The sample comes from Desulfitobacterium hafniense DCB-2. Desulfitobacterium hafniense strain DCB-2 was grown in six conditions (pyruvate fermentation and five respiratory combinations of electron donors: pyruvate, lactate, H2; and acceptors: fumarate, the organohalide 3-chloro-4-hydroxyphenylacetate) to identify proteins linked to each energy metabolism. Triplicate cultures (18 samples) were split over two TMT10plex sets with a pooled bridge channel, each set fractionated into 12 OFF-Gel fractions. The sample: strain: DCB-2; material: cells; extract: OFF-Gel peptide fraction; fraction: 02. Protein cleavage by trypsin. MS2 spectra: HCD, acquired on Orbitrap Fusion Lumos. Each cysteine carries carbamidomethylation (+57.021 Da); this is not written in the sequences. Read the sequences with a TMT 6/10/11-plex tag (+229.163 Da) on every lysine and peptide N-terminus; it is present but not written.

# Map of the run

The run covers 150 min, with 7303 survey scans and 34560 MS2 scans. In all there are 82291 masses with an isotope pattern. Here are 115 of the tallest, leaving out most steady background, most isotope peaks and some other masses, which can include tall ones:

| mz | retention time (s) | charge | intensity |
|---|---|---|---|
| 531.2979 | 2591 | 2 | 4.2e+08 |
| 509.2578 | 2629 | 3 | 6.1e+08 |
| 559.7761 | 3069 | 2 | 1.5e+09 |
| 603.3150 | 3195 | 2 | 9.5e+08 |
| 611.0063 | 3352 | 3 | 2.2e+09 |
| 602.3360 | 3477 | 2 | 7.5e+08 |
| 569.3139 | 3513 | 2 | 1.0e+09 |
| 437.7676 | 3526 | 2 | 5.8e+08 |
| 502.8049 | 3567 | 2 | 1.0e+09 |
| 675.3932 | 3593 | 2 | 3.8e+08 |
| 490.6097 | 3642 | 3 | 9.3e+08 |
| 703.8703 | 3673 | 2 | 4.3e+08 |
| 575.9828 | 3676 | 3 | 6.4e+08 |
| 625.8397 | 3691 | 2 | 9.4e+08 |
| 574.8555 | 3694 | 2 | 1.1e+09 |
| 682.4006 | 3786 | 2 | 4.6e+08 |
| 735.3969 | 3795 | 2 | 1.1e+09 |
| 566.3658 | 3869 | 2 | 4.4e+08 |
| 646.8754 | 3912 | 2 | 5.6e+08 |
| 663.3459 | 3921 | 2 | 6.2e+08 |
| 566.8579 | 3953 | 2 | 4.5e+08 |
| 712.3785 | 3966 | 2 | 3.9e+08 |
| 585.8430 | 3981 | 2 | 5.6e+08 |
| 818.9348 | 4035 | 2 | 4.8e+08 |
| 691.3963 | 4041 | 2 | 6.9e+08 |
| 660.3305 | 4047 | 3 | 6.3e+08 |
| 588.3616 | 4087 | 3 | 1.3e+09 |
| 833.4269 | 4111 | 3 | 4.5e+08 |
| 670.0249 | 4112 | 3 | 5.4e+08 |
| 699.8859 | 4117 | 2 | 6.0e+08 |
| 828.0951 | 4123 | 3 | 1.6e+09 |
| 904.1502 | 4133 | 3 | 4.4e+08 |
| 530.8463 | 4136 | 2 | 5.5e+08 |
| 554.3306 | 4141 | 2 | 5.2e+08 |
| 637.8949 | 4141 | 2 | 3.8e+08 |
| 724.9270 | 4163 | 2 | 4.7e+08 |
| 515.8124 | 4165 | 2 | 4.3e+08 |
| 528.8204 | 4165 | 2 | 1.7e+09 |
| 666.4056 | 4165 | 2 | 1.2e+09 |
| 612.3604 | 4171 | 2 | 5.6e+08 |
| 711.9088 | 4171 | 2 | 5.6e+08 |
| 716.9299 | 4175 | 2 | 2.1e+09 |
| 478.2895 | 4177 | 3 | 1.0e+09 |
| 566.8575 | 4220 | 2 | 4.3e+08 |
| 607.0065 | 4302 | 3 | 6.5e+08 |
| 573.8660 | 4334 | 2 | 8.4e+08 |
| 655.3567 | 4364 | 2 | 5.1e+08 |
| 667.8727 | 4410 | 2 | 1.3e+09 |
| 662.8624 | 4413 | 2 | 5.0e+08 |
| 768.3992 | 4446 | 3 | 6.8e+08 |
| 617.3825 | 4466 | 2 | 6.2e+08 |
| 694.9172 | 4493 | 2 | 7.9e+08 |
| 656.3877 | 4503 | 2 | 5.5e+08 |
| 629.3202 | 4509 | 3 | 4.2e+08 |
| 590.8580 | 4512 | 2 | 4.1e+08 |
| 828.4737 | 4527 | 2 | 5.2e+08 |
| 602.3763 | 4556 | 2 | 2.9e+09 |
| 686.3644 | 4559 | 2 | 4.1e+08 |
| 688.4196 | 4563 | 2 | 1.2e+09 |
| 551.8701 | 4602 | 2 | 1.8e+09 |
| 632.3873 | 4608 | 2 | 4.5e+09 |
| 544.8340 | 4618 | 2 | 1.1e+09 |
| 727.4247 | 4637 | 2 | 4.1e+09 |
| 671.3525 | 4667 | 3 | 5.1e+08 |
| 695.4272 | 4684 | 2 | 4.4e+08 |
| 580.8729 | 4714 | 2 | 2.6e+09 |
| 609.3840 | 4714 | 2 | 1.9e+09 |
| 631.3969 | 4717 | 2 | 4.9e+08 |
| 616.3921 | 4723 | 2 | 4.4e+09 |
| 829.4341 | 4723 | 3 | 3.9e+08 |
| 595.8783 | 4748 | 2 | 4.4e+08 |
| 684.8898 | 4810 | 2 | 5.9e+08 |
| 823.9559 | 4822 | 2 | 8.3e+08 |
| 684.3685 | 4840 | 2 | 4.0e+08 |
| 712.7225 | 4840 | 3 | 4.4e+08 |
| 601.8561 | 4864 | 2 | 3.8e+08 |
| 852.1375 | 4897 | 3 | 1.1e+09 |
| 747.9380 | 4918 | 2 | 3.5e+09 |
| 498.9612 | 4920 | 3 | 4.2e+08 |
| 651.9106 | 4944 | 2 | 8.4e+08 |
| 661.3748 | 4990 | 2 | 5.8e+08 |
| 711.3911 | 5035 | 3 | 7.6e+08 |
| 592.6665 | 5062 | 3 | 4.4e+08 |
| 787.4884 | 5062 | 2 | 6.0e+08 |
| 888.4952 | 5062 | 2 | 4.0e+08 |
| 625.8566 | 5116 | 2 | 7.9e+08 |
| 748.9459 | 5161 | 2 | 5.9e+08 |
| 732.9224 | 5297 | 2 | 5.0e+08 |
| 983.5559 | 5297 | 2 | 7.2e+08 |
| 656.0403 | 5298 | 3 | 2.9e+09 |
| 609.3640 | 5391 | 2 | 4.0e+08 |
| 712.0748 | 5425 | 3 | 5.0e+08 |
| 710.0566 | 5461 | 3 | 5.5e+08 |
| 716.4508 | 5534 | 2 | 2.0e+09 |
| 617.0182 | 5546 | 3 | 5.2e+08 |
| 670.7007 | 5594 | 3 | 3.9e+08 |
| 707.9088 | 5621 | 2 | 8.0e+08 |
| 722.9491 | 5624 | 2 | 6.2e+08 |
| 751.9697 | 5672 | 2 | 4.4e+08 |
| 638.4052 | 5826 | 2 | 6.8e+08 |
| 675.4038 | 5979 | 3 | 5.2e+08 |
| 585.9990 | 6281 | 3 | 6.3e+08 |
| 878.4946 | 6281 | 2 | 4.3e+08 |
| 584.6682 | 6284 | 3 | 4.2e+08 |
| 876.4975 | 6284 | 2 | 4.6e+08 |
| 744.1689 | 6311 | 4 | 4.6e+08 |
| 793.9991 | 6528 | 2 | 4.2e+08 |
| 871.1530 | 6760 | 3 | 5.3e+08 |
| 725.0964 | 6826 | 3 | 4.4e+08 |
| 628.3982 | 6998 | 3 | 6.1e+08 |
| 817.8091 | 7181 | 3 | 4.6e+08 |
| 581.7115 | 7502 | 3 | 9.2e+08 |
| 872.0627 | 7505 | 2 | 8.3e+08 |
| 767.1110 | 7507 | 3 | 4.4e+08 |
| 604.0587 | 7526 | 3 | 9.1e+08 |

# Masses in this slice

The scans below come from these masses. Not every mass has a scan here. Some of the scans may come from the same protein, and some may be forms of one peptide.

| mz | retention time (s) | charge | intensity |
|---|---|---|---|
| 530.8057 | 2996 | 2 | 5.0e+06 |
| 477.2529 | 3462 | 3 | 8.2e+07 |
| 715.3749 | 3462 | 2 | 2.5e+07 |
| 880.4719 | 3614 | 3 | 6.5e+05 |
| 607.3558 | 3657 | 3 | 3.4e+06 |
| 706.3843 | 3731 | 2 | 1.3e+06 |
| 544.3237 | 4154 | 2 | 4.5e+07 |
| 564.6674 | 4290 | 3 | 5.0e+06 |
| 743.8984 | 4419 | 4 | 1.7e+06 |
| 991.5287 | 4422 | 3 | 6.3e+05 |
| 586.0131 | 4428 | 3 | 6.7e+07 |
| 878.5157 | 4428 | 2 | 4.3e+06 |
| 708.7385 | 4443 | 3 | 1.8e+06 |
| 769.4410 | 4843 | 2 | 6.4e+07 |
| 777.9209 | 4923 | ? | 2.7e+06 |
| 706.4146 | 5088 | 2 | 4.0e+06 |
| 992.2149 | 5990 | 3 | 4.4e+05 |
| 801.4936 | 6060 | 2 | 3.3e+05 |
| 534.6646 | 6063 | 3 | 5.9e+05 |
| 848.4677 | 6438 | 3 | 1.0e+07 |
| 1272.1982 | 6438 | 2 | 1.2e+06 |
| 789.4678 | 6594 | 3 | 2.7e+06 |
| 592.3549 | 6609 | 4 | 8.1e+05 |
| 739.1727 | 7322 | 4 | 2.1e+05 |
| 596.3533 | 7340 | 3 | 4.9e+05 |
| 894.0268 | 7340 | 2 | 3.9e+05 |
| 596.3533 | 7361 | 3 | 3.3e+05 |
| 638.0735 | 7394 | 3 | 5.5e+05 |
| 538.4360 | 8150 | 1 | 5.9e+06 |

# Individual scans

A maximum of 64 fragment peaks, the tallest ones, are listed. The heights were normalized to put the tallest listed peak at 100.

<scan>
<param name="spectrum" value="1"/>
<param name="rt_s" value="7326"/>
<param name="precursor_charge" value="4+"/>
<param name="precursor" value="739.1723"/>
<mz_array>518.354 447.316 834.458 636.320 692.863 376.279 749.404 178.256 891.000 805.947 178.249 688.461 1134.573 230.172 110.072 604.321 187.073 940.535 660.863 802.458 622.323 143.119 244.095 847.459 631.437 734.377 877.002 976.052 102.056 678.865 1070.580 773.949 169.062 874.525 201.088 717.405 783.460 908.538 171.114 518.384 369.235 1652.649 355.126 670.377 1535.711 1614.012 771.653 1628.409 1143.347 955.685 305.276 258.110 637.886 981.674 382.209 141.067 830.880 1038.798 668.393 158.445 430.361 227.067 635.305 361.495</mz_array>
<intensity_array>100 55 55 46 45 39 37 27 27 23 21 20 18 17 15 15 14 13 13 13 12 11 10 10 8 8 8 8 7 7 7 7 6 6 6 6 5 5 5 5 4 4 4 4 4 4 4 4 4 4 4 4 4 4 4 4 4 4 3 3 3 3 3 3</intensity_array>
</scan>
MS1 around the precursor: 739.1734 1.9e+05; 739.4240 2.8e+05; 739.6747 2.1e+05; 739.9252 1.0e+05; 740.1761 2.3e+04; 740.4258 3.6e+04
Peak annotations: 376.279 y1 +K | 447.316 y2 +A | 518.354 y3 +A | 631.437 y4 +I | 688.461 y5 +G | 874.525 y7 +GE | 635.305 b4 | 734.377 b5 +V | 847.459 b6 +I | 1134.573 b9 +GTE | 636.320 b10^2 +H | 692.863 b11^2 +L | 749.404 b12^2 +L | 805.947 b13^2 +L | 834.458 b14^2 +G | 891.000 b15^2 +L | 940.535 b16^2 +V | 976.052 b17^2 +A | 670.377 b5-CH4SO | 783.460 b6-CH4SO | 1070.580 b9-CH4SO | 143.119 internal-IG-CO | 169.062 internal-EG-H2O | 171.114 internal-IG | 187.073 internal-EG | 201.088 internal-AE | 244.095 internal-GEG | 258.110 internal-AEG | 102.056 imm E | 110.072 imm H | 230.172 intact tag
Peptide call: M[Oxidation]GSNVIGTEHLLLGLVAEGEGIAAK [secure, 99%]

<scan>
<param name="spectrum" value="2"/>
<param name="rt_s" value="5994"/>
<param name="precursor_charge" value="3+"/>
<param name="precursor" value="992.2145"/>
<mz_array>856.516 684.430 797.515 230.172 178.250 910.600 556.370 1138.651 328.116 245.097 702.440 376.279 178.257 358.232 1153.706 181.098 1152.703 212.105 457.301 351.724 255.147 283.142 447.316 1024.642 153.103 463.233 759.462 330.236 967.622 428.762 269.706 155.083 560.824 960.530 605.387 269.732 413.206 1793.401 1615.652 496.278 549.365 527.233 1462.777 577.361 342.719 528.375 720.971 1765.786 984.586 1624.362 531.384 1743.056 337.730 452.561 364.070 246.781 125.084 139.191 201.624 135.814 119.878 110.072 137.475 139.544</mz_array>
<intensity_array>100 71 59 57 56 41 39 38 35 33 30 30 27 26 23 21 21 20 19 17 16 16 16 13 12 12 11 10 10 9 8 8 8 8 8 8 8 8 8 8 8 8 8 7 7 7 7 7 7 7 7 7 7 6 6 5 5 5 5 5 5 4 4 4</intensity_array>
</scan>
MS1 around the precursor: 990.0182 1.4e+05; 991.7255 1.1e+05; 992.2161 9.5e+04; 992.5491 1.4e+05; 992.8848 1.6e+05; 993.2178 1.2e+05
Peak annotations: 376.279 y1 +K | 447.316 y2 +A | 605.387 y4 +GT | 702.440 y5 +P | 351.724 y5^2 | 759.462 y6 +G | 856.516 y7 +P | 428.762 y7^2 | 1138.651 y11 | 358.232 b1 +Q | 457.301 b2 +V | 556.370 b3 +V | 684.430 b4 +Q | 797.515 b5 +L | 910.600 b6 +L | 967.622 b7 +G | 1024.642 b8 +G | 1152.703 b9 +Q | 342.719 y5-H2O^2 | 560.824 y11-H2O^2 | 1462.777 b12-NH3 | 330.236 a1 | 528.375 a3 | 155.083 internal-PG | 212.105 internal-PGG | 245.097 internal-PM[Oxidation] | 283.142 internal-GQP | 328.116 internal-PDD | 527.233 internal-PM[Oxidation]PGGA | 230.172 intact tag | 1153.706 b9 M+1
Peptide call: QVVQLLGGQPDDIPM[Oxidation]PGGAPGPGTAK [secure, 99%]

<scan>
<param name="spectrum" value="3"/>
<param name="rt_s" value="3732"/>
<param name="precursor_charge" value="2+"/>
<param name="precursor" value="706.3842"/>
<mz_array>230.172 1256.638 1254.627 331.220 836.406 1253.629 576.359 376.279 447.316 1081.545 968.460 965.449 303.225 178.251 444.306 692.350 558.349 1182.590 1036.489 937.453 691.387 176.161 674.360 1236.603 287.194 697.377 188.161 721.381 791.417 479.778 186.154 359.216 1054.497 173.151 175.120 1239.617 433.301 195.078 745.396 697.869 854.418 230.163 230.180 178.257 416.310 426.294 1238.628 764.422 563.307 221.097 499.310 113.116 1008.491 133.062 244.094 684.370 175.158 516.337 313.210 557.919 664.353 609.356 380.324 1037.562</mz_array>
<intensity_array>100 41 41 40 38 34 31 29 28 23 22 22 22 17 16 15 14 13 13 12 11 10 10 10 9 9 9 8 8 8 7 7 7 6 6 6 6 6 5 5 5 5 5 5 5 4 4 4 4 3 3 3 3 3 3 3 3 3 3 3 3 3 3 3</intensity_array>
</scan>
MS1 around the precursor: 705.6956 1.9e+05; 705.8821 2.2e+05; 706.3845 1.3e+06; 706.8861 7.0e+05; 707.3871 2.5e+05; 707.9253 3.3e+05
Peak annotations: 376.279 y1 +K | 447.316 y2 +A | 576.359 y3 +E | 691.387 y4 +D | 854.418 y5 +M[Dioxidation] | 968.460 y6 +N | 1081.545 y7 +L | 331.220 b1 +T | 444.306 b2 +L | 558.349 b3 +N | 721.381 b4 +M[Dioxidation] | 836.406 b5 +D | 965.449 b6 +E | 1036.489 b7 +A | 674.360 y4-NH3 | 426.294 b2-H2O | 303.225 a1 | 416.310 a2 | 937.453 a6 | 1008.491 a7 | 697.377 precursor-H2O^2 | 697.869 precursor-NH3^2 | 230.172 intact tag
Peptide call: TLNM[Dioxidation]DEAK [probable, 90%]

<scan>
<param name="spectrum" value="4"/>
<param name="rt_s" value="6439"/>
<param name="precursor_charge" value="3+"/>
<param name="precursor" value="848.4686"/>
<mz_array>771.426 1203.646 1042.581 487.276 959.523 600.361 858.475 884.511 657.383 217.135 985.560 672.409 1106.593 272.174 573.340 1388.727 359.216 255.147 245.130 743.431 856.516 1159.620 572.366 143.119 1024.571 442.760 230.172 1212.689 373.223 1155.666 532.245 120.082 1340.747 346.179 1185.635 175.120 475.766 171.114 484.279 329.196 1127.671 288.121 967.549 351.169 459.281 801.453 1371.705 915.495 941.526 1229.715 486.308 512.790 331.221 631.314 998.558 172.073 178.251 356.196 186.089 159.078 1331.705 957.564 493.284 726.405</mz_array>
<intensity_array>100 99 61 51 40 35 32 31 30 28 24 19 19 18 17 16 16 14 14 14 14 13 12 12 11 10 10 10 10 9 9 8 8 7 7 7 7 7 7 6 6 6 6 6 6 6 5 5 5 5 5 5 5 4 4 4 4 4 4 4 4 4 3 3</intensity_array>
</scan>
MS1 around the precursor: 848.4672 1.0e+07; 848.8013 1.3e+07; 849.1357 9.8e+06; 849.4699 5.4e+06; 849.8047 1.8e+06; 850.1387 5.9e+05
Peak annotations: 175.120 y1 +R | 272.174 y2 +P | 373.223 y3 +T | 486.308 y4 +L | 573.340 y5 +S | 672.409 y6 +V | 801.453 y7 +E | 858.475 y8 +G | 959.523 y9 +T | 1106.593 y10 +F | 1203.646 y11 +P | 1331.705 y12 +Q | 1388.727 y13 +G | 359.216 b1 +E | 487.276 b2 +Q | 600.361 b3 +I | 657.383 b4 +G | 771.426 b5 +N | 884.511 b6 +L | 985.560 b7 +T | 1042.581 b8 +G | 1155.666 b9 +I | 1212.689 b10 +G | 1340.747 b11 +Q | 255.147 y2-NH3 | 356.196 y3-NH3 | 1185.635 y11-H2O | 1371.705 y13-NH3 | 967.549 b7-H2O | 1024.571 b8-H2O | 331.221 a1 | 459.281 a2 | 572.366 a3 | 743.431 a5 | 856.516 a6 | 957.564 a7 | 1127.671 a9 | 143.119 internal-IG-CO | 159.078 internal-TG | 171.114 internal-IG | 172.073 internal-GN | 186.089 internal-GQ | 217.135 internal-PF-CO | 245.130 internal-PF | 288.121 internal-TGE | 346.179 internal-PFT | 532.245 internal-PFTGE | 631.314 internal-PFTGEV | 120.082 imm F | 230.172 intact tag
Peptide call: EQIGNLTGIGQPFTGEVSLTPR [secure, 99%]

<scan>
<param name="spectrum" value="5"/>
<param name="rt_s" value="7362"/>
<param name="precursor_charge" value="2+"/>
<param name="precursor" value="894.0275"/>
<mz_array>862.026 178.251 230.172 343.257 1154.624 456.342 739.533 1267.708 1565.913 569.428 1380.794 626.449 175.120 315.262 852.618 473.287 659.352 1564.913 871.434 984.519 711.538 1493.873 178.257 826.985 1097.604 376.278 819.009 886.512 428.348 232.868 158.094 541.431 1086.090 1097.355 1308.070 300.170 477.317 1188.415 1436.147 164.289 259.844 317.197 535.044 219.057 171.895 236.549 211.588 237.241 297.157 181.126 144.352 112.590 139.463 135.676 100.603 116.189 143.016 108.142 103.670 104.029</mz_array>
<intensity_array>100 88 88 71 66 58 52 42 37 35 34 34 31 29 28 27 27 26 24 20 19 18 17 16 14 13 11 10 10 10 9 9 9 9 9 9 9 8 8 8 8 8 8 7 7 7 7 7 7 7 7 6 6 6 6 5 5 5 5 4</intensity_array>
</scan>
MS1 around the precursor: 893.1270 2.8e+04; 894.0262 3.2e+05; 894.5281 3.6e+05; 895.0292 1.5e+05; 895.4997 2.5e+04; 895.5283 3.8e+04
Peak annotations: 175.120 y1 +R | 317.197 y3 +AA | 473.287 y5 +GV | 659.352 y7 +GE | 343.257 b1 +L | 456.342 b2 +L | 569.428 b3 +L | 626.449 b4 +G | 739.533 b5 +L | 852.618 b6 +L | 158.094 y1-NH3 | 300.170 y3-NH3 | 871.434 y9-CH4SO | 984.519 y10-CH4SO | 1097.604 y11-CH4SO | 1154.624 y12-CH4SO | 1267.708 y13-CH4SO | 1380.794 y14-CH4SO | 315.262 a1 | 428.348 a2 | 541.431 a3 | 711.538 a5 | 862.026 precursor-CH4SO^2 | 230.172 intact tag
Peptide call: LLLGLLM[Oxidation]EGEGVAAR [secure, 99%]

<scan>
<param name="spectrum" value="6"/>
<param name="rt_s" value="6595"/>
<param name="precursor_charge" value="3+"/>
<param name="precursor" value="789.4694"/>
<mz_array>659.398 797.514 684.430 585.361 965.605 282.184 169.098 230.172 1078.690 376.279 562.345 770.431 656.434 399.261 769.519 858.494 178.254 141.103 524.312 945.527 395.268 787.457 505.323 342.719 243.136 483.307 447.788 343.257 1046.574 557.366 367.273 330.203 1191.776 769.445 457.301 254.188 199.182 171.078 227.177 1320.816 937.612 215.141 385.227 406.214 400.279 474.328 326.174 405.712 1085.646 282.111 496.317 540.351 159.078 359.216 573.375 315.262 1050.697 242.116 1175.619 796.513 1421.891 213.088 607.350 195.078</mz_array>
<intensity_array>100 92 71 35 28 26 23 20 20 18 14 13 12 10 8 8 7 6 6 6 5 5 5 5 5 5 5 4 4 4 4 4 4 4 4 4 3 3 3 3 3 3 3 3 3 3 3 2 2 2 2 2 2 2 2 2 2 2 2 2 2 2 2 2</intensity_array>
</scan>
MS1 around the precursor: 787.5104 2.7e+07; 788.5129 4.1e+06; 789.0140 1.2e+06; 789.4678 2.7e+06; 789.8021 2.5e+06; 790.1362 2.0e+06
Peak annotations: 376.279 y1 +K | 505.323 y2 +E | 562.345 y3 +G | 659.398 y4 +P | 330.203 y4^2 | 787.457 y5 +Q | 858.494 y6 +A | 945.527 y7 +S | 1046.574 y8 +T | 1175.619 y9 +E | 343.257 b1 +I | 400.279 b2 +G | 457.301 b3 +G | 585.361 b4 +Q | 684.430 b5 +V | 797.514 b6 +I | 965.605 b8 +PA | 1078.690 b9 +L | 1191.776 b10 +L | 1320.816 b11 +E | 769.445 y5-H2O | 770.431 y5-NH3 | 385.227 y5-H2O^2 | 315.262 a1 | 557.366 a4 | 656.434 a5 | 769.519 a6 | 937.612 a8 | 1050.697 a9 | 141.103 internal-PA-CO | 159.078 internal-SA | 169.098 internal-PA | 199.182 internal-LL-CO | 215.141 internal-LE-CO | 227.177 internal-LL | 243.136 internal-LE | 282.184 internal-IPA | 395.268 internal-IPAL | 524.312 internal-PALLE | 230.172 intact tag
Peptide call: IGGQVIPALLETSAQPGEK [secure, 99%]

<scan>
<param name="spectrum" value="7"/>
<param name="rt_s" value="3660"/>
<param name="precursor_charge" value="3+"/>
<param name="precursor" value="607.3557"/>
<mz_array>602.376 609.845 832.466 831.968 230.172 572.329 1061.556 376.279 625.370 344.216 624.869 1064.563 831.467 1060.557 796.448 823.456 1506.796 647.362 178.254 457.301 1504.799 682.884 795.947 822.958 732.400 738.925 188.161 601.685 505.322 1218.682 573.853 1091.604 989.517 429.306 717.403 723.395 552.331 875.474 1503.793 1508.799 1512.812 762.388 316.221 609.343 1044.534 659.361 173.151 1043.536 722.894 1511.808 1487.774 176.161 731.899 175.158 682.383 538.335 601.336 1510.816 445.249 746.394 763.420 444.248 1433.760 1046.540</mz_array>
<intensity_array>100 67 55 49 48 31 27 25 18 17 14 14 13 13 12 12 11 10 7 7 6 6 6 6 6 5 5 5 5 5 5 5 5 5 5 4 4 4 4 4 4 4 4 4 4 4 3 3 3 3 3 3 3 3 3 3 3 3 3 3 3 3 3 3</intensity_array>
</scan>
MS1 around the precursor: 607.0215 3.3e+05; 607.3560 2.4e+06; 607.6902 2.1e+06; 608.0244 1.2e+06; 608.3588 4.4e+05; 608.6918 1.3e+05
Peak annotations: 376.279 y1 +K | 505.322 y2 +E | 602.376 y3 +P | 717.403 y4 +D | 624.869 y7^2 +SSK | 682.383 y8^2 +D | 738.925 y9^2 +L | 344.216 b1 +N | 457.301 b2 +L | 572.329 b3 +D | 659.361 b4 +S | 746.394 b5 +S | 552.331 b6^2 +K | 1218.682 b7 +D | 609.845 b7^2 | 722.894 b9^2 +PE | 601.336 b7-NH3^2 | 316.221 a1 | 429.306 a2 | 601.685 precursor-NH3^3 | 647.362 internal-DSSK | 230.172 intact tag | 625.370 y7^2 M+1 | 723.395 b9^2 M+1
Peptide call: NLDSSKDPEK [secure, 99%]

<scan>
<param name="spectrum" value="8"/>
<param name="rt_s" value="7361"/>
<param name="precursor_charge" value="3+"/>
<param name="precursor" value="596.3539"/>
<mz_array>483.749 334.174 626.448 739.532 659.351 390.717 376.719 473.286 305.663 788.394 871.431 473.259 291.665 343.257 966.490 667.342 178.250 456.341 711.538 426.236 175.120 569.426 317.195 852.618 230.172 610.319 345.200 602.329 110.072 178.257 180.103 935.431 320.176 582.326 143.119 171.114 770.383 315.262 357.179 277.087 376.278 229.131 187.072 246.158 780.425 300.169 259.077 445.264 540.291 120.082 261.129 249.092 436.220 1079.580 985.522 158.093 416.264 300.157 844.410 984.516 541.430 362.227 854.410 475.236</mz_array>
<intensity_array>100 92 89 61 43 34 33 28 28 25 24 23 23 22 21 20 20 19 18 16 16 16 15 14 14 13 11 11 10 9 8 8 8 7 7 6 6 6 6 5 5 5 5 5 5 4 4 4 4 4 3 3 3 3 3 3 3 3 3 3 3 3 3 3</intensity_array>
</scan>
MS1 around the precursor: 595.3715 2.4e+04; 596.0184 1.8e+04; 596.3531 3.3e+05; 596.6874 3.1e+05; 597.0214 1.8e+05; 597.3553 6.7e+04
The same neutral mass as scan 5, in a different charge state and at about the same time. Shared peaks include that scan's b3, b4, b5, b6, y1, y3, y5 and y7.
Peak annotations: 175.120 y1 +R | 246.158 y2 +A | 317.195 y3 +A | 416.264 y4 +V | 473.286 y5 +G | 602.329 y6 +E | 659.351 y7 +G | 788.394 y8 +E | 935.431 y9 +M[Oxidation] | 343.257 b1 +L | 456.341 b2 +L | 569.426 b3 +L | 626.448 b4 +G | 739.532 b5 +L | 852.618 b6 +L | 158.093 y1-NH3 | 229.131 y2-NH3 | 300.169 y3-NH3 | 770.383 y8-H2O | 871.431 y9-CH4SO | 984.516 y10-CH4SO | 315.262 a1 | 541.430 a3 | 711.538 a5 | 357.179 internal-EGVA | 230.172 intact tag | 985.522 y10-CH4SO M+1
Peptide call: LLLGLLM[Oxidation]EGEGVAAR [secure, 99%]

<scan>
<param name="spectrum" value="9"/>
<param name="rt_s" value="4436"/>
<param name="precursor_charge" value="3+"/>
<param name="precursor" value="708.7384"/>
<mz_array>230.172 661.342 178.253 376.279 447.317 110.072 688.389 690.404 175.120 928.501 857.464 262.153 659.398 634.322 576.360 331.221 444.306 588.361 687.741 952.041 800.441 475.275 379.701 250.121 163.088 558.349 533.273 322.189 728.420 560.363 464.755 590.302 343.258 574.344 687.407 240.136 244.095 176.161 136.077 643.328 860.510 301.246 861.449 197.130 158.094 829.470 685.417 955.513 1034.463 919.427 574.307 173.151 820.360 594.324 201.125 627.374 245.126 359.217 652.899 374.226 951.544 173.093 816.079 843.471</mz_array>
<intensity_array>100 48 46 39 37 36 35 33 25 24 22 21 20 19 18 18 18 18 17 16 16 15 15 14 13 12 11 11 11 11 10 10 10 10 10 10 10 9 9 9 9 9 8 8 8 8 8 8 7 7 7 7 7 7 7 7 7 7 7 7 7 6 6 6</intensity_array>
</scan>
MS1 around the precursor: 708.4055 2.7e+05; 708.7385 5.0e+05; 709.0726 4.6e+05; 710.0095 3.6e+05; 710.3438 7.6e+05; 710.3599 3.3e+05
Compared with scan 3, the neutral mass is about 712.44 Da heavier. Shared peaks include that scan's b1, b2, b3 and y1.
Peak annotations: 376.279 y1 +K | 374.226 y4^2 +LEE | 652.899 y7^2 +EAK | 331.221 b1 +T | 444.306 b2 +L | 558.349 b3 +N | 687.407 precursor-CH4SO^3 | 230.172 intact tag | 687.741 precursor-CH4SO^3 M+1
Peptide call: TLNM[Oxidation]DEAKLEEK [probable, 90%]

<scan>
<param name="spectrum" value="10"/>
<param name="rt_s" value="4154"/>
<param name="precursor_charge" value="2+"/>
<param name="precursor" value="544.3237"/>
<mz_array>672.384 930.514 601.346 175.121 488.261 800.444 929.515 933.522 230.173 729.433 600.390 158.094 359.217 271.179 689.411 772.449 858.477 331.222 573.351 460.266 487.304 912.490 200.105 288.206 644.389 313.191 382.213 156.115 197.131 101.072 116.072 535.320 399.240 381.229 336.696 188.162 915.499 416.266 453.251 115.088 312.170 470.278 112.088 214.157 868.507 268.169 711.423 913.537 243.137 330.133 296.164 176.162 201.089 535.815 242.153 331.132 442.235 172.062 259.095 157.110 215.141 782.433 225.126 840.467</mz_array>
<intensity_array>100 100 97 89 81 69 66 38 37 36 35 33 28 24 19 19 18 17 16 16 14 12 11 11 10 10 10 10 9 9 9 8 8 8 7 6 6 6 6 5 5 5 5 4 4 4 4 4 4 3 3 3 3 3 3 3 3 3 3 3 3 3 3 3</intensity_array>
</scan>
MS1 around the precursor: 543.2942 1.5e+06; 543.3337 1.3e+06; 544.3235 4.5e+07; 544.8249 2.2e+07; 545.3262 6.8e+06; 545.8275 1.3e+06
Peak annotations: 175.121 y1 +R | 288.206 y2 +L | 416.266 y3 +Q | 487.304 y4 +A | 600.390 y5 +L | 729.433 y6 +E | 359.217 b1 +E | 488.261 b2 +E | 601.346 b3 +L | 672.384 b4 +A | 800.444 b5 +Q | 913.537 b6 +L | 157.110 y1-H2O | 158.094 y1-NH3 | 271.179 y2-NH3 | 399.240 y3-NH3 | 470.278 y4-NH3 | 711.423 y6-H2O | 782.433 b5-H2O | 331.222 a1 | 460.266 a2 | 573.351 a3 | 644.389 a4 | 772.449 a5 | 535.320 precursor-H2O^2 | 535.815 precursor-NH3^2 | 200.105 internal-AQ | 214.157 internal-QL-CO | 215.141 internal-EL-CO | 225.126 internal-EL-H2O | 242.153 internal-QL | 243.137 internal-EL | 313.191 internal-LAQ | 442.235 internal-ELAQ | 101.072 imm Q | 112.088 imm R-NH3 | 230.173 intact tag
Peptide call: EELAQLR [secure, 99%]

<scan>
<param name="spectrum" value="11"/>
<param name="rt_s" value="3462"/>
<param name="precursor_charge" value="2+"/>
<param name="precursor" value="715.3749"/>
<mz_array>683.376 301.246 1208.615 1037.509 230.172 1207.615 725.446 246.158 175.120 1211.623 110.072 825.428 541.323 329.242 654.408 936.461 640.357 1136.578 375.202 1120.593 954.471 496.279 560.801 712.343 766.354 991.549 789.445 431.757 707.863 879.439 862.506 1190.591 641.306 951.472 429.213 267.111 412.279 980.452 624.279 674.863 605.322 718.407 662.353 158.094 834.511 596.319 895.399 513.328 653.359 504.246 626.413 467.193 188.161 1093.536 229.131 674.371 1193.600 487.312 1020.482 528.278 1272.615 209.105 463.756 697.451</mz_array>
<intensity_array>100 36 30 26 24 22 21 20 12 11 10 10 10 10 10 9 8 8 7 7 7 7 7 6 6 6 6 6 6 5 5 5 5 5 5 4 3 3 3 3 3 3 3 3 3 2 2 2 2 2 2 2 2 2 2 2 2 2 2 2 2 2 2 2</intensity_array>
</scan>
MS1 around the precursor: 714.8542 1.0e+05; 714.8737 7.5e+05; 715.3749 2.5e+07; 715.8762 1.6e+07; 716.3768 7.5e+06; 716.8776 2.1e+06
Peak annotations: 175.120 y1 +R | 246.158 y2 +A | 375.202 y3 +E | 504.246 y4 +E | 641.306 y5 +H | 712.343 y6 +A | 825.428 y7 +L | 954.471 y8 +E | 329.242 b1 +V | 605.322 b3 +M[Oxidation]E | 718.407 b4 +L | 789.445 b5 +A | 463.756 b6^2 +H | 528.278 b7^2 +E | 158.094 y1-NH3 | 229.131 y2-NH3 | 624.279 y5-NH3 | 936.461 y8-H2O | 1037.509 y9-CH4SO | 412.279 b2-CH4SO | 541.323 b3-CH4SO | 654.408 b4-CH4SO | 725.446 b5-CH4SO | 862.506 b6-CH4SO | 991.549 b7-CH4SO | 1120.593 b8-CH4SO | 301.246 a1 | 683.376 precursor-CH4SO^2 | 467.193 internal-AHEE | 110.072 imm H | 230.172 intact tag
Peptide call: VM[Oxidation]ELAHEEAR [secure, 99%]

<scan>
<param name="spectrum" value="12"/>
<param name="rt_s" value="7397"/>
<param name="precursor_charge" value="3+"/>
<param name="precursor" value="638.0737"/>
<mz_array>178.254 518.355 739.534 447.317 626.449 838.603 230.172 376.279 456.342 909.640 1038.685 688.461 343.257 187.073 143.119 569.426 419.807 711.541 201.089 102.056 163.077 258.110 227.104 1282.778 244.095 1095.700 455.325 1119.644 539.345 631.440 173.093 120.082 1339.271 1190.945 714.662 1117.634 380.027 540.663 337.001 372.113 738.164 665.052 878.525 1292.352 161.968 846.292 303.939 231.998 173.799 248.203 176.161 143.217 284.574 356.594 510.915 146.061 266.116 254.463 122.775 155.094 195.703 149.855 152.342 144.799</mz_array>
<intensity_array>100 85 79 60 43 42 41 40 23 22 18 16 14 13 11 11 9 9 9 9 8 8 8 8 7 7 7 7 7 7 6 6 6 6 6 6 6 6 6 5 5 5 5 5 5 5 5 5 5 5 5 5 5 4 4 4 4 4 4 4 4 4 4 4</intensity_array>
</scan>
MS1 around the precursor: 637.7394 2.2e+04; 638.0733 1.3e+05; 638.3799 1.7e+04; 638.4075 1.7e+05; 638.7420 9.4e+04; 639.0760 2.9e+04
Relative to scan 1, this peptide measures about 1041.46 Da lighter. Recurring here: that scan's y1, y2, y3, y4 and y5.
Peak annotations: 376.279 y1 +K | 447.317 y2 +A | 518.355 y3 +A | 631.440 y4 +I | 688.461 y5 +G | 343.257 b1 +L | 456.342 b2 +L | 569.426 b3 +L | 626.449 b4 +G | 739.534 b5 +L | 838.603 b6 +V | 909.640 b7 +A | 1038.685 b8 +E | 1095.700 b9 +G | 711.541 a5 | 173.093 internal-AE-CO | 187.073 internal-EG | 201.089 internal-AE | 244.095 internal-GEG | 258.110 internal-AEG | 102.056 imm E | 230.172 intact tag
Peptide call: LLLGLVAEGEGIAAK [secure, 99%]

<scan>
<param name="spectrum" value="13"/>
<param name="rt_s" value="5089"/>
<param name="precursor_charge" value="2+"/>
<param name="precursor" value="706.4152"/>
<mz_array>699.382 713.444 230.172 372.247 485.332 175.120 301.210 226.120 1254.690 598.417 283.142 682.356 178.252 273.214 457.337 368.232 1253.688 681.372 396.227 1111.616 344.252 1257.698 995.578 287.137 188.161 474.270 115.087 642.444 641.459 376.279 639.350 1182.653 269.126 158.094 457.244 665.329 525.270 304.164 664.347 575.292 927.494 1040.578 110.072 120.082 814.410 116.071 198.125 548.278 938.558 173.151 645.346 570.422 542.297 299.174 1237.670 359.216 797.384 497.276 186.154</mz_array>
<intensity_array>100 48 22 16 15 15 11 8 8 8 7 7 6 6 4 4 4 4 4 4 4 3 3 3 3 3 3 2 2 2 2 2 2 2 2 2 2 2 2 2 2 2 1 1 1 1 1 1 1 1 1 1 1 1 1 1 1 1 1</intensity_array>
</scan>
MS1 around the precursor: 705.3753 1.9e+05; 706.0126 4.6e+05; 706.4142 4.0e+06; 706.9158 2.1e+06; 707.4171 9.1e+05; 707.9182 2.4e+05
Peak annotations: 175.120 y1 +R | 304.164 y2 +E | 474.270 y4 +GI | 699.382 y6 +PQ | 814.410 y7 +D | 927.494 y8 +L | 1040.578 y9 +L | 1111.616 y10 +A | 301.210 b1 +A | 372.247 b2 +A | 485.332 b3 +L | 598.417 b4 +L | 713.444 b5 +D | 938.558 b7 +PQ | 995.578 b8 +G | 158.094 y1-NH3 | 287.137 y2-NH3 | 457.244 y4-NH3 | 681.372 y6-H2O | 682.356 y6-NH3 | 797.384 y7-NH3 | 273.214 a1 | 344.252 a2 | 457.337 a3 | 570.422 a4 | 198.125 internal-PQ-CO | 226.120 internal-PQ | 283.142 internal-PQG | 299.174 internal-QGI | 396.227 internal-PQGI | 525.270 internal-PQGIE | 230.172 intact tag
Peptide call: AALLDPQGIER [secure, 99%]

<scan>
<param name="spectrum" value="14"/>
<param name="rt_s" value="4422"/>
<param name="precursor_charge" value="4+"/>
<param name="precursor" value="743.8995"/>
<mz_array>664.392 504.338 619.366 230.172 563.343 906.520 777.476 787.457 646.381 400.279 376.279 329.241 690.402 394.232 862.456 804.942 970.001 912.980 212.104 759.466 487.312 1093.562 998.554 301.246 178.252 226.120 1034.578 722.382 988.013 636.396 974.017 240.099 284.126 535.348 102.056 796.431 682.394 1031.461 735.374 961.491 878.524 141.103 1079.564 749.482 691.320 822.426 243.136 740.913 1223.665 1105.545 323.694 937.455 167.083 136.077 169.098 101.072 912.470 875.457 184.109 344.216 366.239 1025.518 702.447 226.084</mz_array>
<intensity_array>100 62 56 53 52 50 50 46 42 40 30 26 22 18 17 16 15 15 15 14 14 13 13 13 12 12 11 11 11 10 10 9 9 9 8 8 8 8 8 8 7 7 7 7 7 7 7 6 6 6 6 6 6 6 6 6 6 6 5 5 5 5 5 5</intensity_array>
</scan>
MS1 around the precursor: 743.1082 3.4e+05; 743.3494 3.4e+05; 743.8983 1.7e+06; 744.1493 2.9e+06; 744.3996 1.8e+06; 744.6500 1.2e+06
Peak annotations: 376.279 y1 +K | 504.338 y2 +Q | 619.366 y3 +D | 690.402 y4 +A | 787.457 y5 +P | 394.232 y5^2 | 998.554 y7 +PN | 1223.665 y9 +PQ | 740.913 y11^2 +TR | 804.942 y12^2 +Q | 862.456 y13^2 +D | 912.980 y14^2 +T | 970.001 y15^2 +N | 329.241 b1 +V | 400.279 b2 +A | 563.343 b3 +Y | 664.392 b4 +T | 777.476 b5 +L | 906.520 b6 +E | 1034.578 b7 +Q | 875.457 b13^2 | 988.013 b15^2 +PQ | 1093.562 b17^2 +PN | 487.312 y2-NH3 | 796.431 y12-NH3^2 | 961.491 y15-NH3^2 | 1025.518 y16-NH3^2 | 646.381 b4-H2O | 759.466 b5-H2O | 301.246 a1 | 535.348 a3 | 636.396 a4 | 749.482 a5 | 878.524 a6 | 141.103 internal-PA-CO | 169.098 internal-PA | 184.109 internal-PN-CO | 212.104 internal-PN | 226.120 internal-PQ | 243.136 internal-LE | 284.126 internal-PAD | 101.072 imm Q | 102.056 imm E | 136.077 imm Y | 230.172 intact tag
Peptide call: VAYTLEQNTDQTRPQPNPADQK [secure, 99%]

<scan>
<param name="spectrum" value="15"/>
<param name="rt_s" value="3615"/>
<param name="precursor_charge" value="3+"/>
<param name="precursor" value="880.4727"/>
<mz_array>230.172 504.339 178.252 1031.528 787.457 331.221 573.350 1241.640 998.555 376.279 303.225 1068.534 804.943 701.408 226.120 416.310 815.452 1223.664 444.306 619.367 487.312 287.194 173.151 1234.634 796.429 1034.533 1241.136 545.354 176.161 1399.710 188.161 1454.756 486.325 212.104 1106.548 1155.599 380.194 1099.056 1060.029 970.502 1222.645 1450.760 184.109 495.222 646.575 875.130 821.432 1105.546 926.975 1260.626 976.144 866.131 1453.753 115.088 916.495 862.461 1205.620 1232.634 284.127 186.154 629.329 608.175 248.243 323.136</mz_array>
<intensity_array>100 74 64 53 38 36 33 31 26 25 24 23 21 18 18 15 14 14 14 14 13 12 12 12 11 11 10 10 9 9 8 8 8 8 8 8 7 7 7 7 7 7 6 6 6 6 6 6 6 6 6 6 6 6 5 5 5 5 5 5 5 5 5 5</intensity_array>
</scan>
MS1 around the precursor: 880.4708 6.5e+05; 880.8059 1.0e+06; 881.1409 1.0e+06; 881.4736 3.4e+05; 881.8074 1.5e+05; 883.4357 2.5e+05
Against scan 14, the neutral mass is about 333.17 Da lighter. Recurring here: scan 14's y1, y2, y3, y5, y7, y9, y12^2 and y13^2. Shifted by that mass, divided by the ion's charge: scan 14's b4 to 331.221 (b1 here), b5 to 444.306 (b2 here), b6 to 573.350 (b3 here), b7 to 701.408 (b4 here), b15^2 to 821.432 (b12^2 here).
Peak annotations: 376.279 y1 +K | 504.339 y2 +Q | 619.367 y3 +D | 787.457 y5 +PA | 998.555 y7 +PN | 1223.664 y9 +PQ | 804.943 y12^2 +QTR | 862.461 y13^2 +D | 331.221 b1 +T | 444.306 b2 +L | 573.350 b3 +E | 701.408 b4 +Q | 815.452 b5 +N | 916.495 b6 +T | 1031.528 b7 +D | 1260.626 b9 +QT | 821.432 b12^2 +RPQ | 926.975 b14^2 +PN | 1068.534 b17^2 +PAD | 486.325 y2-H2O | 487.312 y2-NH3 | 796.429 y12-NH3^2 | 1399.710 b10-NH3 | 1060.029 b17-NH3^2 | 303.225 a1 | 416.310 a2 | 545.354 a3 | 1232.634 a9 | 184.109 internal-PN-CO | 212.104 internal-PN | 226.120 internal-PQ | 284.127 internal-PAD | 380.194 internal-PNPA | 495.222 internal-PNPAD | 230.172 intact tag
Peptide call: TLEQNTDQTRPQPNPADQK [secure, 99%]

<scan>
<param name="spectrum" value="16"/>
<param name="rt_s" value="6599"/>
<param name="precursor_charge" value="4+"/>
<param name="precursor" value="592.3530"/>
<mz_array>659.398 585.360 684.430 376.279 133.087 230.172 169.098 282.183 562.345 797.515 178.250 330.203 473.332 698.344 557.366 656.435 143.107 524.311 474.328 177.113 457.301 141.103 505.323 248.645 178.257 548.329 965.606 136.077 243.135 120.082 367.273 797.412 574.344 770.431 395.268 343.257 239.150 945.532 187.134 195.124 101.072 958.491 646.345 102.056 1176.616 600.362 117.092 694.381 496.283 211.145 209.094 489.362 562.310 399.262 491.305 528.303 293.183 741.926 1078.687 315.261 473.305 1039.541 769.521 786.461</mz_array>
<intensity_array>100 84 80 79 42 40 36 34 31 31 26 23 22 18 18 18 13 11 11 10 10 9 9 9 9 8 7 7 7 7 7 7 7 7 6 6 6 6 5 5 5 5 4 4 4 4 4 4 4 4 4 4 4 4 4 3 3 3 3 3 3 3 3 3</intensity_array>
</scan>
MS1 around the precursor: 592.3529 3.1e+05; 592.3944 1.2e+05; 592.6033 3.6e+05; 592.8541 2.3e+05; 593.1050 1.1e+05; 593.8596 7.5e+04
Same neutral mass as scan 6, in a different charge state and at about the same time. Recurring here: scan 6's b8, b9, y1, y2, y3, y4, y4^2 and y7.
Peak annotations: 376.279 y1 +K | 505.323 y2 +E | 562.345 y3 +G | 659.398 y4 +P | 330.203 y4^2 | 945.532 y7 +SAQ | 343.257 b1 +I | 457.301 b3 +GG | 585.360 b4 +Q | 684.430 b5 +V | 797.515 b6 +I | 965.606 b8 +PA | 1078.687 b9 +L | 770.431 y5-NH3 | 315.261 a1 | 557.366 a4 | 656.435 a5 | 769.521 a6 | 141.103 internal-PA-CO | 169.098 internal-PA | 211.145 internal-IP | 243.135 internal-LE | 282.183 internal-IPA | 395.268 internal-IPAL | 524.311 internal-PALLE | 101.072 imm Q | 102.056 imm E | 230.172 intact tag
Peptide call: IGGQVIPALLETSAQPGEK [secure, 99%]

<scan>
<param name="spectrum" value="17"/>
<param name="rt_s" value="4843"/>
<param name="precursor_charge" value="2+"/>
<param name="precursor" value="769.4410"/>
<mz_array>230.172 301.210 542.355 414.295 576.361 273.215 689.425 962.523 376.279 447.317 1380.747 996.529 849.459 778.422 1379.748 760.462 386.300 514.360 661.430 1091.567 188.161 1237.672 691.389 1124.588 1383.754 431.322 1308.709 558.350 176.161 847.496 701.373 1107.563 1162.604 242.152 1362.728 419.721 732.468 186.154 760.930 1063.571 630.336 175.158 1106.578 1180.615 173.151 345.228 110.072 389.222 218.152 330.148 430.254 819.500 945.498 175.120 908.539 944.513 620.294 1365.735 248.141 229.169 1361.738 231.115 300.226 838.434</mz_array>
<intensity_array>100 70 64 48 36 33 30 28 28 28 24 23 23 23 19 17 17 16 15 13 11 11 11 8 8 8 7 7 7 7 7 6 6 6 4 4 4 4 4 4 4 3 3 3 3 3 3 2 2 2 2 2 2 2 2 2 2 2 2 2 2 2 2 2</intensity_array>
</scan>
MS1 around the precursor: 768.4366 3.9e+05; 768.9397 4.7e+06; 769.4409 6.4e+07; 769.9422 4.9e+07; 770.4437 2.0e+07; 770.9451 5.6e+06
Peak annotations: 376.279 y1 +K | 447.317 y2 +A | 576.361 y3 +E | 691.389 y4 +D | 778.422 y5 +S | 849.459 y6 +A | 996.529 y7 +F | 1124.588 y8 +Q | 1237.672 y9 +L | 301.210 b1 +A | 414.295 b2 +L | 542.355 b3 +Q | 689.425 b4 +F | 760.462 b5 +A | 847.496 b6 +S | 962.523 b7 +D | 1091.567 b8 +E | 1162.604 b9 +A | 558.350 y3-H2O | 1106.578 y8-H2O | 1107.563 y8-NH3 | 944.513 b7-H2O | 945.498 b7-NH3 | 273.215 a1 | 386.300 a2 | 514.360 a3 | 661.430 a4 | 732.468 a5 | 819.500 a6 | 1063.571 a8 | 760.930 precursor-NH3^2 | 242.152 internal-LQ | 389.222 internal-LQF | 230.172 intact tag
Peptide call: ALQFASDEAK [secure, 99%]

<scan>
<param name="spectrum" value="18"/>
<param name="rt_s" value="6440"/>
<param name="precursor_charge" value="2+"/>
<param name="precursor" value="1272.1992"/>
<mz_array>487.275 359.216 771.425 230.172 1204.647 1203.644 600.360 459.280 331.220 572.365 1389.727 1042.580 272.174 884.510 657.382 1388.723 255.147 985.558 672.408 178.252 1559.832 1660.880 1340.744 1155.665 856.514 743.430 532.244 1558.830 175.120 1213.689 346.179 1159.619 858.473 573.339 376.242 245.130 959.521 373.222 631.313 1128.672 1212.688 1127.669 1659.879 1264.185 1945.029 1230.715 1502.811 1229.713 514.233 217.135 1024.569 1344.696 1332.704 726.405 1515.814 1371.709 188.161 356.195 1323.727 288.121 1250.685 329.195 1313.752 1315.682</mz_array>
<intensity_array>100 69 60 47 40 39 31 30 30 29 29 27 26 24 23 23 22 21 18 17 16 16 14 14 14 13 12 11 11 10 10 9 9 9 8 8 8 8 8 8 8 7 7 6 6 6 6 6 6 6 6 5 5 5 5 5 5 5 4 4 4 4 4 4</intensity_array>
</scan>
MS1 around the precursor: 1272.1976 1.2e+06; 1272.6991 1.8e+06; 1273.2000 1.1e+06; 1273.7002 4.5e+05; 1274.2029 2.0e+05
Same neutral mass as scan 4, in a different charge state and at about the same time. Recurring here: that scan's y2, y3, y5, y6, y8, y9, y11 and y13.
Peak annotations: 175.120 y1 +R | 272.174 y2 +P | 373.222 y3 +T | 573.339 y5 +SL | 672.408 y6 +V | 858.473 y8 +GE | 959.521 y9 +T | 1203.644 y11 +PF | 1388.723 y13 +GQ | 1558.830 y15 +GI | 1659.879 y16 +T | 359.216 b1 +E | 487.275 b2 +Q | 600.360 b3 +I | 657.382 b4 +G | 771.425 b5 +N | 884.510 b6 +L | 985.558 b7 +T | 1042.580 b8 +G | 1155.665 b9 +I | 1212.688 b10 +G | 1340.744 b11 +Q | 255.147 y2-NH3 | 356.195 y3-NH3 | 1371.709 y13-NH3 | 1024.569 b8-H2O | 1323.727 b11-NH3 | 331.220 a1 | 459.280 a2 | 572.365 a3 | 743.430 a5 | 856.514 a6 | 1127.669 a9 | 217.135 internal-PF-CO | 245.130 internal-PF | 288.121 internal-TGE | 346.179 internal-PFT | 532.244 internal-PFTGE | 631.313 internal-PFTGEV | 230.172 intact tag | 1128.672 a9 M+1 | 1204.647 y11 M+1 | 1213.689 b10 M+1 | 1389.727 y13 M+1 | 1559.832 y15 M+1
Peptide call: EQIGNLTGIGQPFTGEVSLTPR [secure, 99%]

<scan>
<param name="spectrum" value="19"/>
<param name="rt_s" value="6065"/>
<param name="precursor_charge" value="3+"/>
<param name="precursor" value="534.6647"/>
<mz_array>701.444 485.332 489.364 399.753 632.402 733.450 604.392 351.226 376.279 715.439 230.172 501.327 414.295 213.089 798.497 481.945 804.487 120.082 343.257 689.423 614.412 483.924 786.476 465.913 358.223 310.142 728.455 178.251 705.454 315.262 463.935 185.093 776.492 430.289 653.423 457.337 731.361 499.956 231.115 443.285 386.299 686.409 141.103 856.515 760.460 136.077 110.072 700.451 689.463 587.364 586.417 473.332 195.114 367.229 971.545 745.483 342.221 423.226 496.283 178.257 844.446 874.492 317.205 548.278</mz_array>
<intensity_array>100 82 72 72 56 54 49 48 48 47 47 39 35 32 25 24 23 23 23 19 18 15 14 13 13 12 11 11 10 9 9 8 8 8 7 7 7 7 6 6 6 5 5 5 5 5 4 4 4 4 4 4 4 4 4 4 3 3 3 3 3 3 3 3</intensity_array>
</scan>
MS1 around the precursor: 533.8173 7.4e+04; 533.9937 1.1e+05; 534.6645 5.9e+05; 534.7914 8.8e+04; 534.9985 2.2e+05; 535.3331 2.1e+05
Peak annotations: 376.279 y1 +K | 489.364 y2 +L | 604.392 y3 +D | 701.444 y4 +P | 351.226 y4^2 | 798.497 y5 +P | 399.753 y5^2 | 343.257 b1 +L | 414.295 b2 +A | 485.332 b3 +A | 632.402 b4 +F | 733.450 b5 +T | 804.487 b6 +A | 587.364 y3-NH3 | 342.221 y4-H2O^2 | 715.439 b5-H2O | 786.476 b6-H2O | 315.262 a1 | 386.299 a2 | 457.337 a3 | 705.454 a5 | 776.492 a6 | 185.093 internal-PD-CO | 195.114 internal-PP | 213.089 internal-PD | 310.142 internal-PPD | 423.226 internal-PPDL | 120.082 imm F | 230.172 intact tag
Peptide call: LAAFTAPPDLK [secure, 99%]

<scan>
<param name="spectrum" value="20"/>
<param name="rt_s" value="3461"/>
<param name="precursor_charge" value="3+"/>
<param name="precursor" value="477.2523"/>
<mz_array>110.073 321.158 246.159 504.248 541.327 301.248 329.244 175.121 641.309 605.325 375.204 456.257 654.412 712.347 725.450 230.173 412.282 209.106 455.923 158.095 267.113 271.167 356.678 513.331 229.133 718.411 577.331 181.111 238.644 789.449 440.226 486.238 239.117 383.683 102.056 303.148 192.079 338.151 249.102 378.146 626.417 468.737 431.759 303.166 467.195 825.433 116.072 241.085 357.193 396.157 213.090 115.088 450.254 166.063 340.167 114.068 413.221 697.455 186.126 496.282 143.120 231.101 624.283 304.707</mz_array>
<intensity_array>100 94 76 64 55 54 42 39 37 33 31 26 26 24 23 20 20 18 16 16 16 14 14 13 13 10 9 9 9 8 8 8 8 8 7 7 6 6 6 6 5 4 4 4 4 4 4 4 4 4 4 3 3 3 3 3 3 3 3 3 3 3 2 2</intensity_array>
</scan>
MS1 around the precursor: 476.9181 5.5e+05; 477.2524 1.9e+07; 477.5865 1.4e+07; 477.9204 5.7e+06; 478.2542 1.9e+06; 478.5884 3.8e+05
Same neutral mass as scan 11, at another charge and at about the same time. The peaks in common include scan 11's b5, y1, y2, y3, y4, y5, y6 and y7.
Peak annotations: 175.121 y1 +R | 246.159 y2 +A | 375.204 y3 +E | 504.248 y4 +E | 641.309 y5 +H | 321.158 y5^2 | 712.347 y6 +A | 356.678 y6^2 | 825.433 y7 +L | 413.221 y7^2 | 329.244 b1 +V | 605.325 b3 +M[Oxidation]E | 718.411 b4 +L | 789.449 b5 +A | 158.095 y1-NH3 | 229.133 y2-NH3 | 357.193 y3-H2O | 486.238 y4-H2O | 624.283 y5-NH3 | 468.737 y8-H2O^2 | 412.282 b2-CH4SO | 541.327 b3-CH4SO | 654.412 b4-CH4SO | 725.450 b5-CH4SO | 301.248 a1 | 577.331 a3 | 455.923 precursor-CH4SO^3 | 181.111 internal-AH-CO | 209.106 internal-AH | 239.117 internal-HE-CO | 249.102 internal-HE-H2O | 267.113 internal-HE | 338.151 internal-AHE | 378.146 internal-HEE-H2O | 396.157 internal-HEE | 467.195 internal-AHEE | 102.056 imm E | 110.073 imm H | 230.173 intact tag | 456.257 precursor-CH4SO^3 M+1
Peptide call: VM[Oxidation]ELAHEEAR [secure, 99%]

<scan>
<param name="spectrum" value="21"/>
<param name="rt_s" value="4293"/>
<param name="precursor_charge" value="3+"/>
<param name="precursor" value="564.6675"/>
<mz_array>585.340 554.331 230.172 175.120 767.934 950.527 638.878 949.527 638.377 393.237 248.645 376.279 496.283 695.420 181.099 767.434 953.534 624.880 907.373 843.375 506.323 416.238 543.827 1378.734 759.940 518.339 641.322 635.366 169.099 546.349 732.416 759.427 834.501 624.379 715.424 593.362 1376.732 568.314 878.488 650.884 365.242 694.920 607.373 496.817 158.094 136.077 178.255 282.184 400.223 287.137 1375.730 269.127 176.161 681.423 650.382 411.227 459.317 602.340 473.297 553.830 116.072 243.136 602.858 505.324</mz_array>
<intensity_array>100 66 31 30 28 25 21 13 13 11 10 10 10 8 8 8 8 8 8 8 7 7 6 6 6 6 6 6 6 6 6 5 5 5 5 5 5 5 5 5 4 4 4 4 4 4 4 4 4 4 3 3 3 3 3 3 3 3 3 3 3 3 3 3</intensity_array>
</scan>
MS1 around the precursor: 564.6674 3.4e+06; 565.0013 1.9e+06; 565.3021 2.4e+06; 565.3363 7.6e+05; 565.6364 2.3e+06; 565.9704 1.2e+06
Peak annotations: 175.120 y1 +R | 585.340 y5 | 650.382 y9^2 | 393.237 b1 +Y | 506.323 b2 +I | 635.366 b3 +E | 496.817 b4^2 +K | 554.331 b5^2 +D | 602.858 b6^2 +P | 638.377 b7^2 +A | 694.920 b8^2 +L | 158.094 y1-NH3 | 287.137 y2-NH3 | 400.223 y3-NH3 | 568.314 y5-NH3 | 365.242 a1 | 607.373 a3 | 169.099 internal-PA | 243.136 internal-IE | 282.184 internal-PAL | 411.227 internal-PALE | 473.297 internal-KD | 602.340 internal-EKD | 715.424 internal-IEKD | 136.077 imm Y | 230.172 intact tag | 638.878 b7^2 M+1 | 650.884 y9^2 M+1
Peptide call: YIEKDPALER [secure, 99%]

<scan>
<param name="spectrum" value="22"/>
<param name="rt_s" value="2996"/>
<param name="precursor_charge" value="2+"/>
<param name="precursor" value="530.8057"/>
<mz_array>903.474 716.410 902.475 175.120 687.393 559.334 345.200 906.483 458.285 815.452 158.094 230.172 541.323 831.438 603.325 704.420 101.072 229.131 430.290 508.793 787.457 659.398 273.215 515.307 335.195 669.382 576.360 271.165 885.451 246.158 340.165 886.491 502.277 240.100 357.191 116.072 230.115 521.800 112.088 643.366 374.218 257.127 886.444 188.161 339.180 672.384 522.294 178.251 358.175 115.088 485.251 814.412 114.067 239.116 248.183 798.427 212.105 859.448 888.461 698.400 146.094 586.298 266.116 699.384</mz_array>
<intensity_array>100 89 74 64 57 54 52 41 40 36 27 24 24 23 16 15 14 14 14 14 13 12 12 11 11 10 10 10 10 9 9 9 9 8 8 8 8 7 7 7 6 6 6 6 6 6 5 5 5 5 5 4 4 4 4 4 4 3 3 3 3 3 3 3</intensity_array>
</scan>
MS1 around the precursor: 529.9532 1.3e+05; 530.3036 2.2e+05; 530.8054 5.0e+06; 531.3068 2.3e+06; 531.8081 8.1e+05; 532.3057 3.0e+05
Peak annotations: 175.120 y1 +R | 246.158 y2 +A | 374.218 y3 +Q | 502.277 y4 +Q | 603.325 y5 +T | 716.410 y6 +L | 345.200 b1 +D | 458.285 b2 +L | 559.334 b3 +T | 687.393 b4 +Q | 815.452 b5 +Q | 886.491 b6 +A | 158.094 y1-NH3 | 229.131 y2-NH3 | 357.191 y3-NH3 | 485.251 y4-NH3 | 586.298 y5-NH3 | 698.400 y6-H2O | 699.384 y6-NH3 | 541.323 b3-H2O | 669.382 b4-H2O | 798.427 b5-NH3 | 430.290 a2 | 659.398 a4 | 787.457 a5 | 521.800 precursor-H2O^2 | 522.294 precursor-NH3^2 | 212.105 internal-TQ-H2O | 230.115 internal-TQ | 257.127 internal-QQ | 340.165 internal-TQQ-H2O | 358.175 internal-TQQ | 101.072 imm Q | 112.088 imm R-NH3 | 230.172 intact tag
Peptide call: DLTQQAR [secure, 99%]

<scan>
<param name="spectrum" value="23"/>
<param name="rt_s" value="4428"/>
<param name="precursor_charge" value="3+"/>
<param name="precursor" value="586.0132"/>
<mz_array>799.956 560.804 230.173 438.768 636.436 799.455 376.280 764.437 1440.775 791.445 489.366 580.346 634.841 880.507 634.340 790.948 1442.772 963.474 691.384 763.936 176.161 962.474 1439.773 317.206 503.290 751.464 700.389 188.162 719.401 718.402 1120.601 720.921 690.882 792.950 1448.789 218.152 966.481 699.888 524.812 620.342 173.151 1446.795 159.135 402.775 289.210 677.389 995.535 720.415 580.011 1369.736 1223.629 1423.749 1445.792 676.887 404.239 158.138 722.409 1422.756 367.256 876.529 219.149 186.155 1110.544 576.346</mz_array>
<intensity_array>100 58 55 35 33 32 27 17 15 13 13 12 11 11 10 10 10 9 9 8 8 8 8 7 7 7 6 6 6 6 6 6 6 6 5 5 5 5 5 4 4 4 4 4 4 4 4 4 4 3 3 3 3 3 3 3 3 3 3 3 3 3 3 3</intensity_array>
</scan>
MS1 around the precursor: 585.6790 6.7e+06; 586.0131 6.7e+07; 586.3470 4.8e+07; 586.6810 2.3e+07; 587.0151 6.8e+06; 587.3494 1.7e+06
Peak annotations: 376.280 y1 +K | 489.366 y2 +L | 636.436 y3 +F | 751.464 y4 +D | 880.507 y5 +E | 995.535 y6 +D | 720.415 y8^2 +SK | 317.206 b1 +S | 404.239 b2 +S | 876.529 b4 +KD | 438.768 b4^2 | 503.290 b5^2 +E | 1120.601 b6 +D | 560.804 b6^2 | 634.340 b7^2 +F | 690.882 b8^2 +L | 289.210 a1 | 580.011 precursor-H2O^3 | 230.173 intact tag | 634.841 b7^2 M+1 | 691.384 b8^2 M+1 | 720.921 y8^2 M+1
Peptide call: SSKDEDFLK [secure, 99%]

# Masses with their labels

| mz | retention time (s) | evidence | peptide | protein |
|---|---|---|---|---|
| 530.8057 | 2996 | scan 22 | DLTQQAR | ATPase AAA-2 domain protein (B8G1T3) |
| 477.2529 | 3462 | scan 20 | VM[Oxidation]ELAHEEAR | ATPase AAA-2 domain protein (B8G1T3) |
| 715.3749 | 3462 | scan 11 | VM[Oxidation]ELAHEEAR | ATPase AAA-2 domain protein (B8G1T3) |
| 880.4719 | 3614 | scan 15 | TLEQNTDQTRPQPNPADQK | gatA |
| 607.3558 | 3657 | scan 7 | NLDSSKDPEK | Uncharacterized protein (B8FZZ7) |
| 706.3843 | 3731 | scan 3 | TLNM[Dioxidation]DEAK | Glutamine--scyllo-inositol transaminase (B8FWJ6) |
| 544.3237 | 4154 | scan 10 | EELAQLR | ATPase AAA-2 domain protein (B8G1T3) |
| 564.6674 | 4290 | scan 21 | YIEKDPALER | ATPase AAA-2 domain protein (B8G1T3) |
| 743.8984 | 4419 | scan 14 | VAYTLEQNTDQTRPQPNPADQK | gatA |
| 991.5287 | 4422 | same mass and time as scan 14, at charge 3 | VAYTLEQNTDQTRPQPNPADQK | gatA |
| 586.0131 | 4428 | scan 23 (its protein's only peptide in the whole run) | SSKDEDFLK | Cobyrinic acid ac-diamide synthase (B8FXA4) (rests on one peptide) |
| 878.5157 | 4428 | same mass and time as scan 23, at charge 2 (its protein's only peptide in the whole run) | SSKDEDFLK | Cobyrinic acid ac-diamide synthase (B8FXA4) (rests on one peptide) |
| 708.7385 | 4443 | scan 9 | TLNM[Oxidation]DEAKLEEK | Glutamine--scyllo-inositol transaminase (B8FWJ6) |
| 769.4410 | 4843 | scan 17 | ALQFASDEAK | ATPase AAA-2 domain protein (B8G1T3) |
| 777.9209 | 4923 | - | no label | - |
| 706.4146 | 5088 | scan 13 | AALLDPQGIER | Uncharacterized protein (B8FZZ7) |
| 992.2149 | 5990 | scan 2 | QVVQLLGGQPDDIPM[Oxidation]PGGAPGPGTAK | ATPase AAA-2 domain protein (B8G1T3) |
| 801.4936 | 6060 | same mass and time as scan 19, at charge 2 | LAAFTAPPDLK | ATPase AAA-2 domain protein (B8G1T3) |
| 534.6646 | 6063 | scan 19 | LAAFTAPPDLK | ATPase AAA-2 domain protein (B8G1T3) |
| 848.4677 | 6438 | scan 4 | EQIGNLTGIGQPFTGEVSLTPR | ATPase AAA-2 domain protein (B8G1T3) |
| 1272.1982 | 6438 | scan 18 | EQIGNLTGIGQPFTGEVSLTPR | ATPase AAA-2 domain protein (B8G1T3) |
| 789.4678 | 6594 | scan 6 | IGGQVIPALLETSAQPGEK | Uncharacterized protein (B8FZZ7) |
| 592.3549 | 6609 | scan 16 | IGGQVIPALLETSAQPGEK | Uncharacterized protein (B8FZZ7) |
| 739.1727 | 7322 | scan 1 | M[Oxidation]GSNVIGTEHLLLGLVAEGEGIAAK | ATPase AAA-2 domain protein (B8G1T3) |
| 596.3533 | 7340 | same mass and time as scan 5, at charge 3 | LLLGLLM[Oxidation]EGEGVAAR | ATPase AAA-2 domain protein (B8G1T3) |
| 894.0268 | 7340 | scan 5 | LLLGLLM[Oxidation]EGEGVAAR | ATPase AAA-2 domain protein (B8G1T3) |
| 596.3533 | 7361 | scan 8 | LLLGLLM[Oxidation]EGEGVAAR | ATPase AAA-2 domain protein (B8G1T3) |
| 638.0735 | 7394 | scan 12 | LLLGLVAEGEGIAAK | ATPase AAA-2 domain protein (B8G1T3) |
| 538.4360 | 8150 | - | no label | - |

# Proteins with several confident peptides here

- Scans 1, 2, 4, 5, 8, 10, 11, 12, 17, 18, 19, 20, 21 and 22: 11 peptides of ATPase AAA-2 domain protein (Dhaf_0389, B8G1T3). These scans cover residues 12-21, 23-47, 61-82, 86-95, 107-121, 136-161, 177-183, 331-340, 412-422 and 459-465 of its 826 residues.
- Scans 3 and 9: 2 peptides of Glutamine--scyllo-inositol transaminase (Dhaf_4493, B8FWJ6). These scans cover residues 109-120 of its 370 residues.
- Scans 6, 7, 13 and 16: 3 peptides of Uncharacterized protein (Dhaf_3035, B8FZZ7). These scans cover residues 41-59, 85-95 and 489-498 of its 676 residues.
- Scans 14 and 15: 2 peptides of Glutamyl-tRNA(Gln) amidotransferase subunit A (gatA, B8FXM3). These scans cover residues 470-491 of its 491 residues.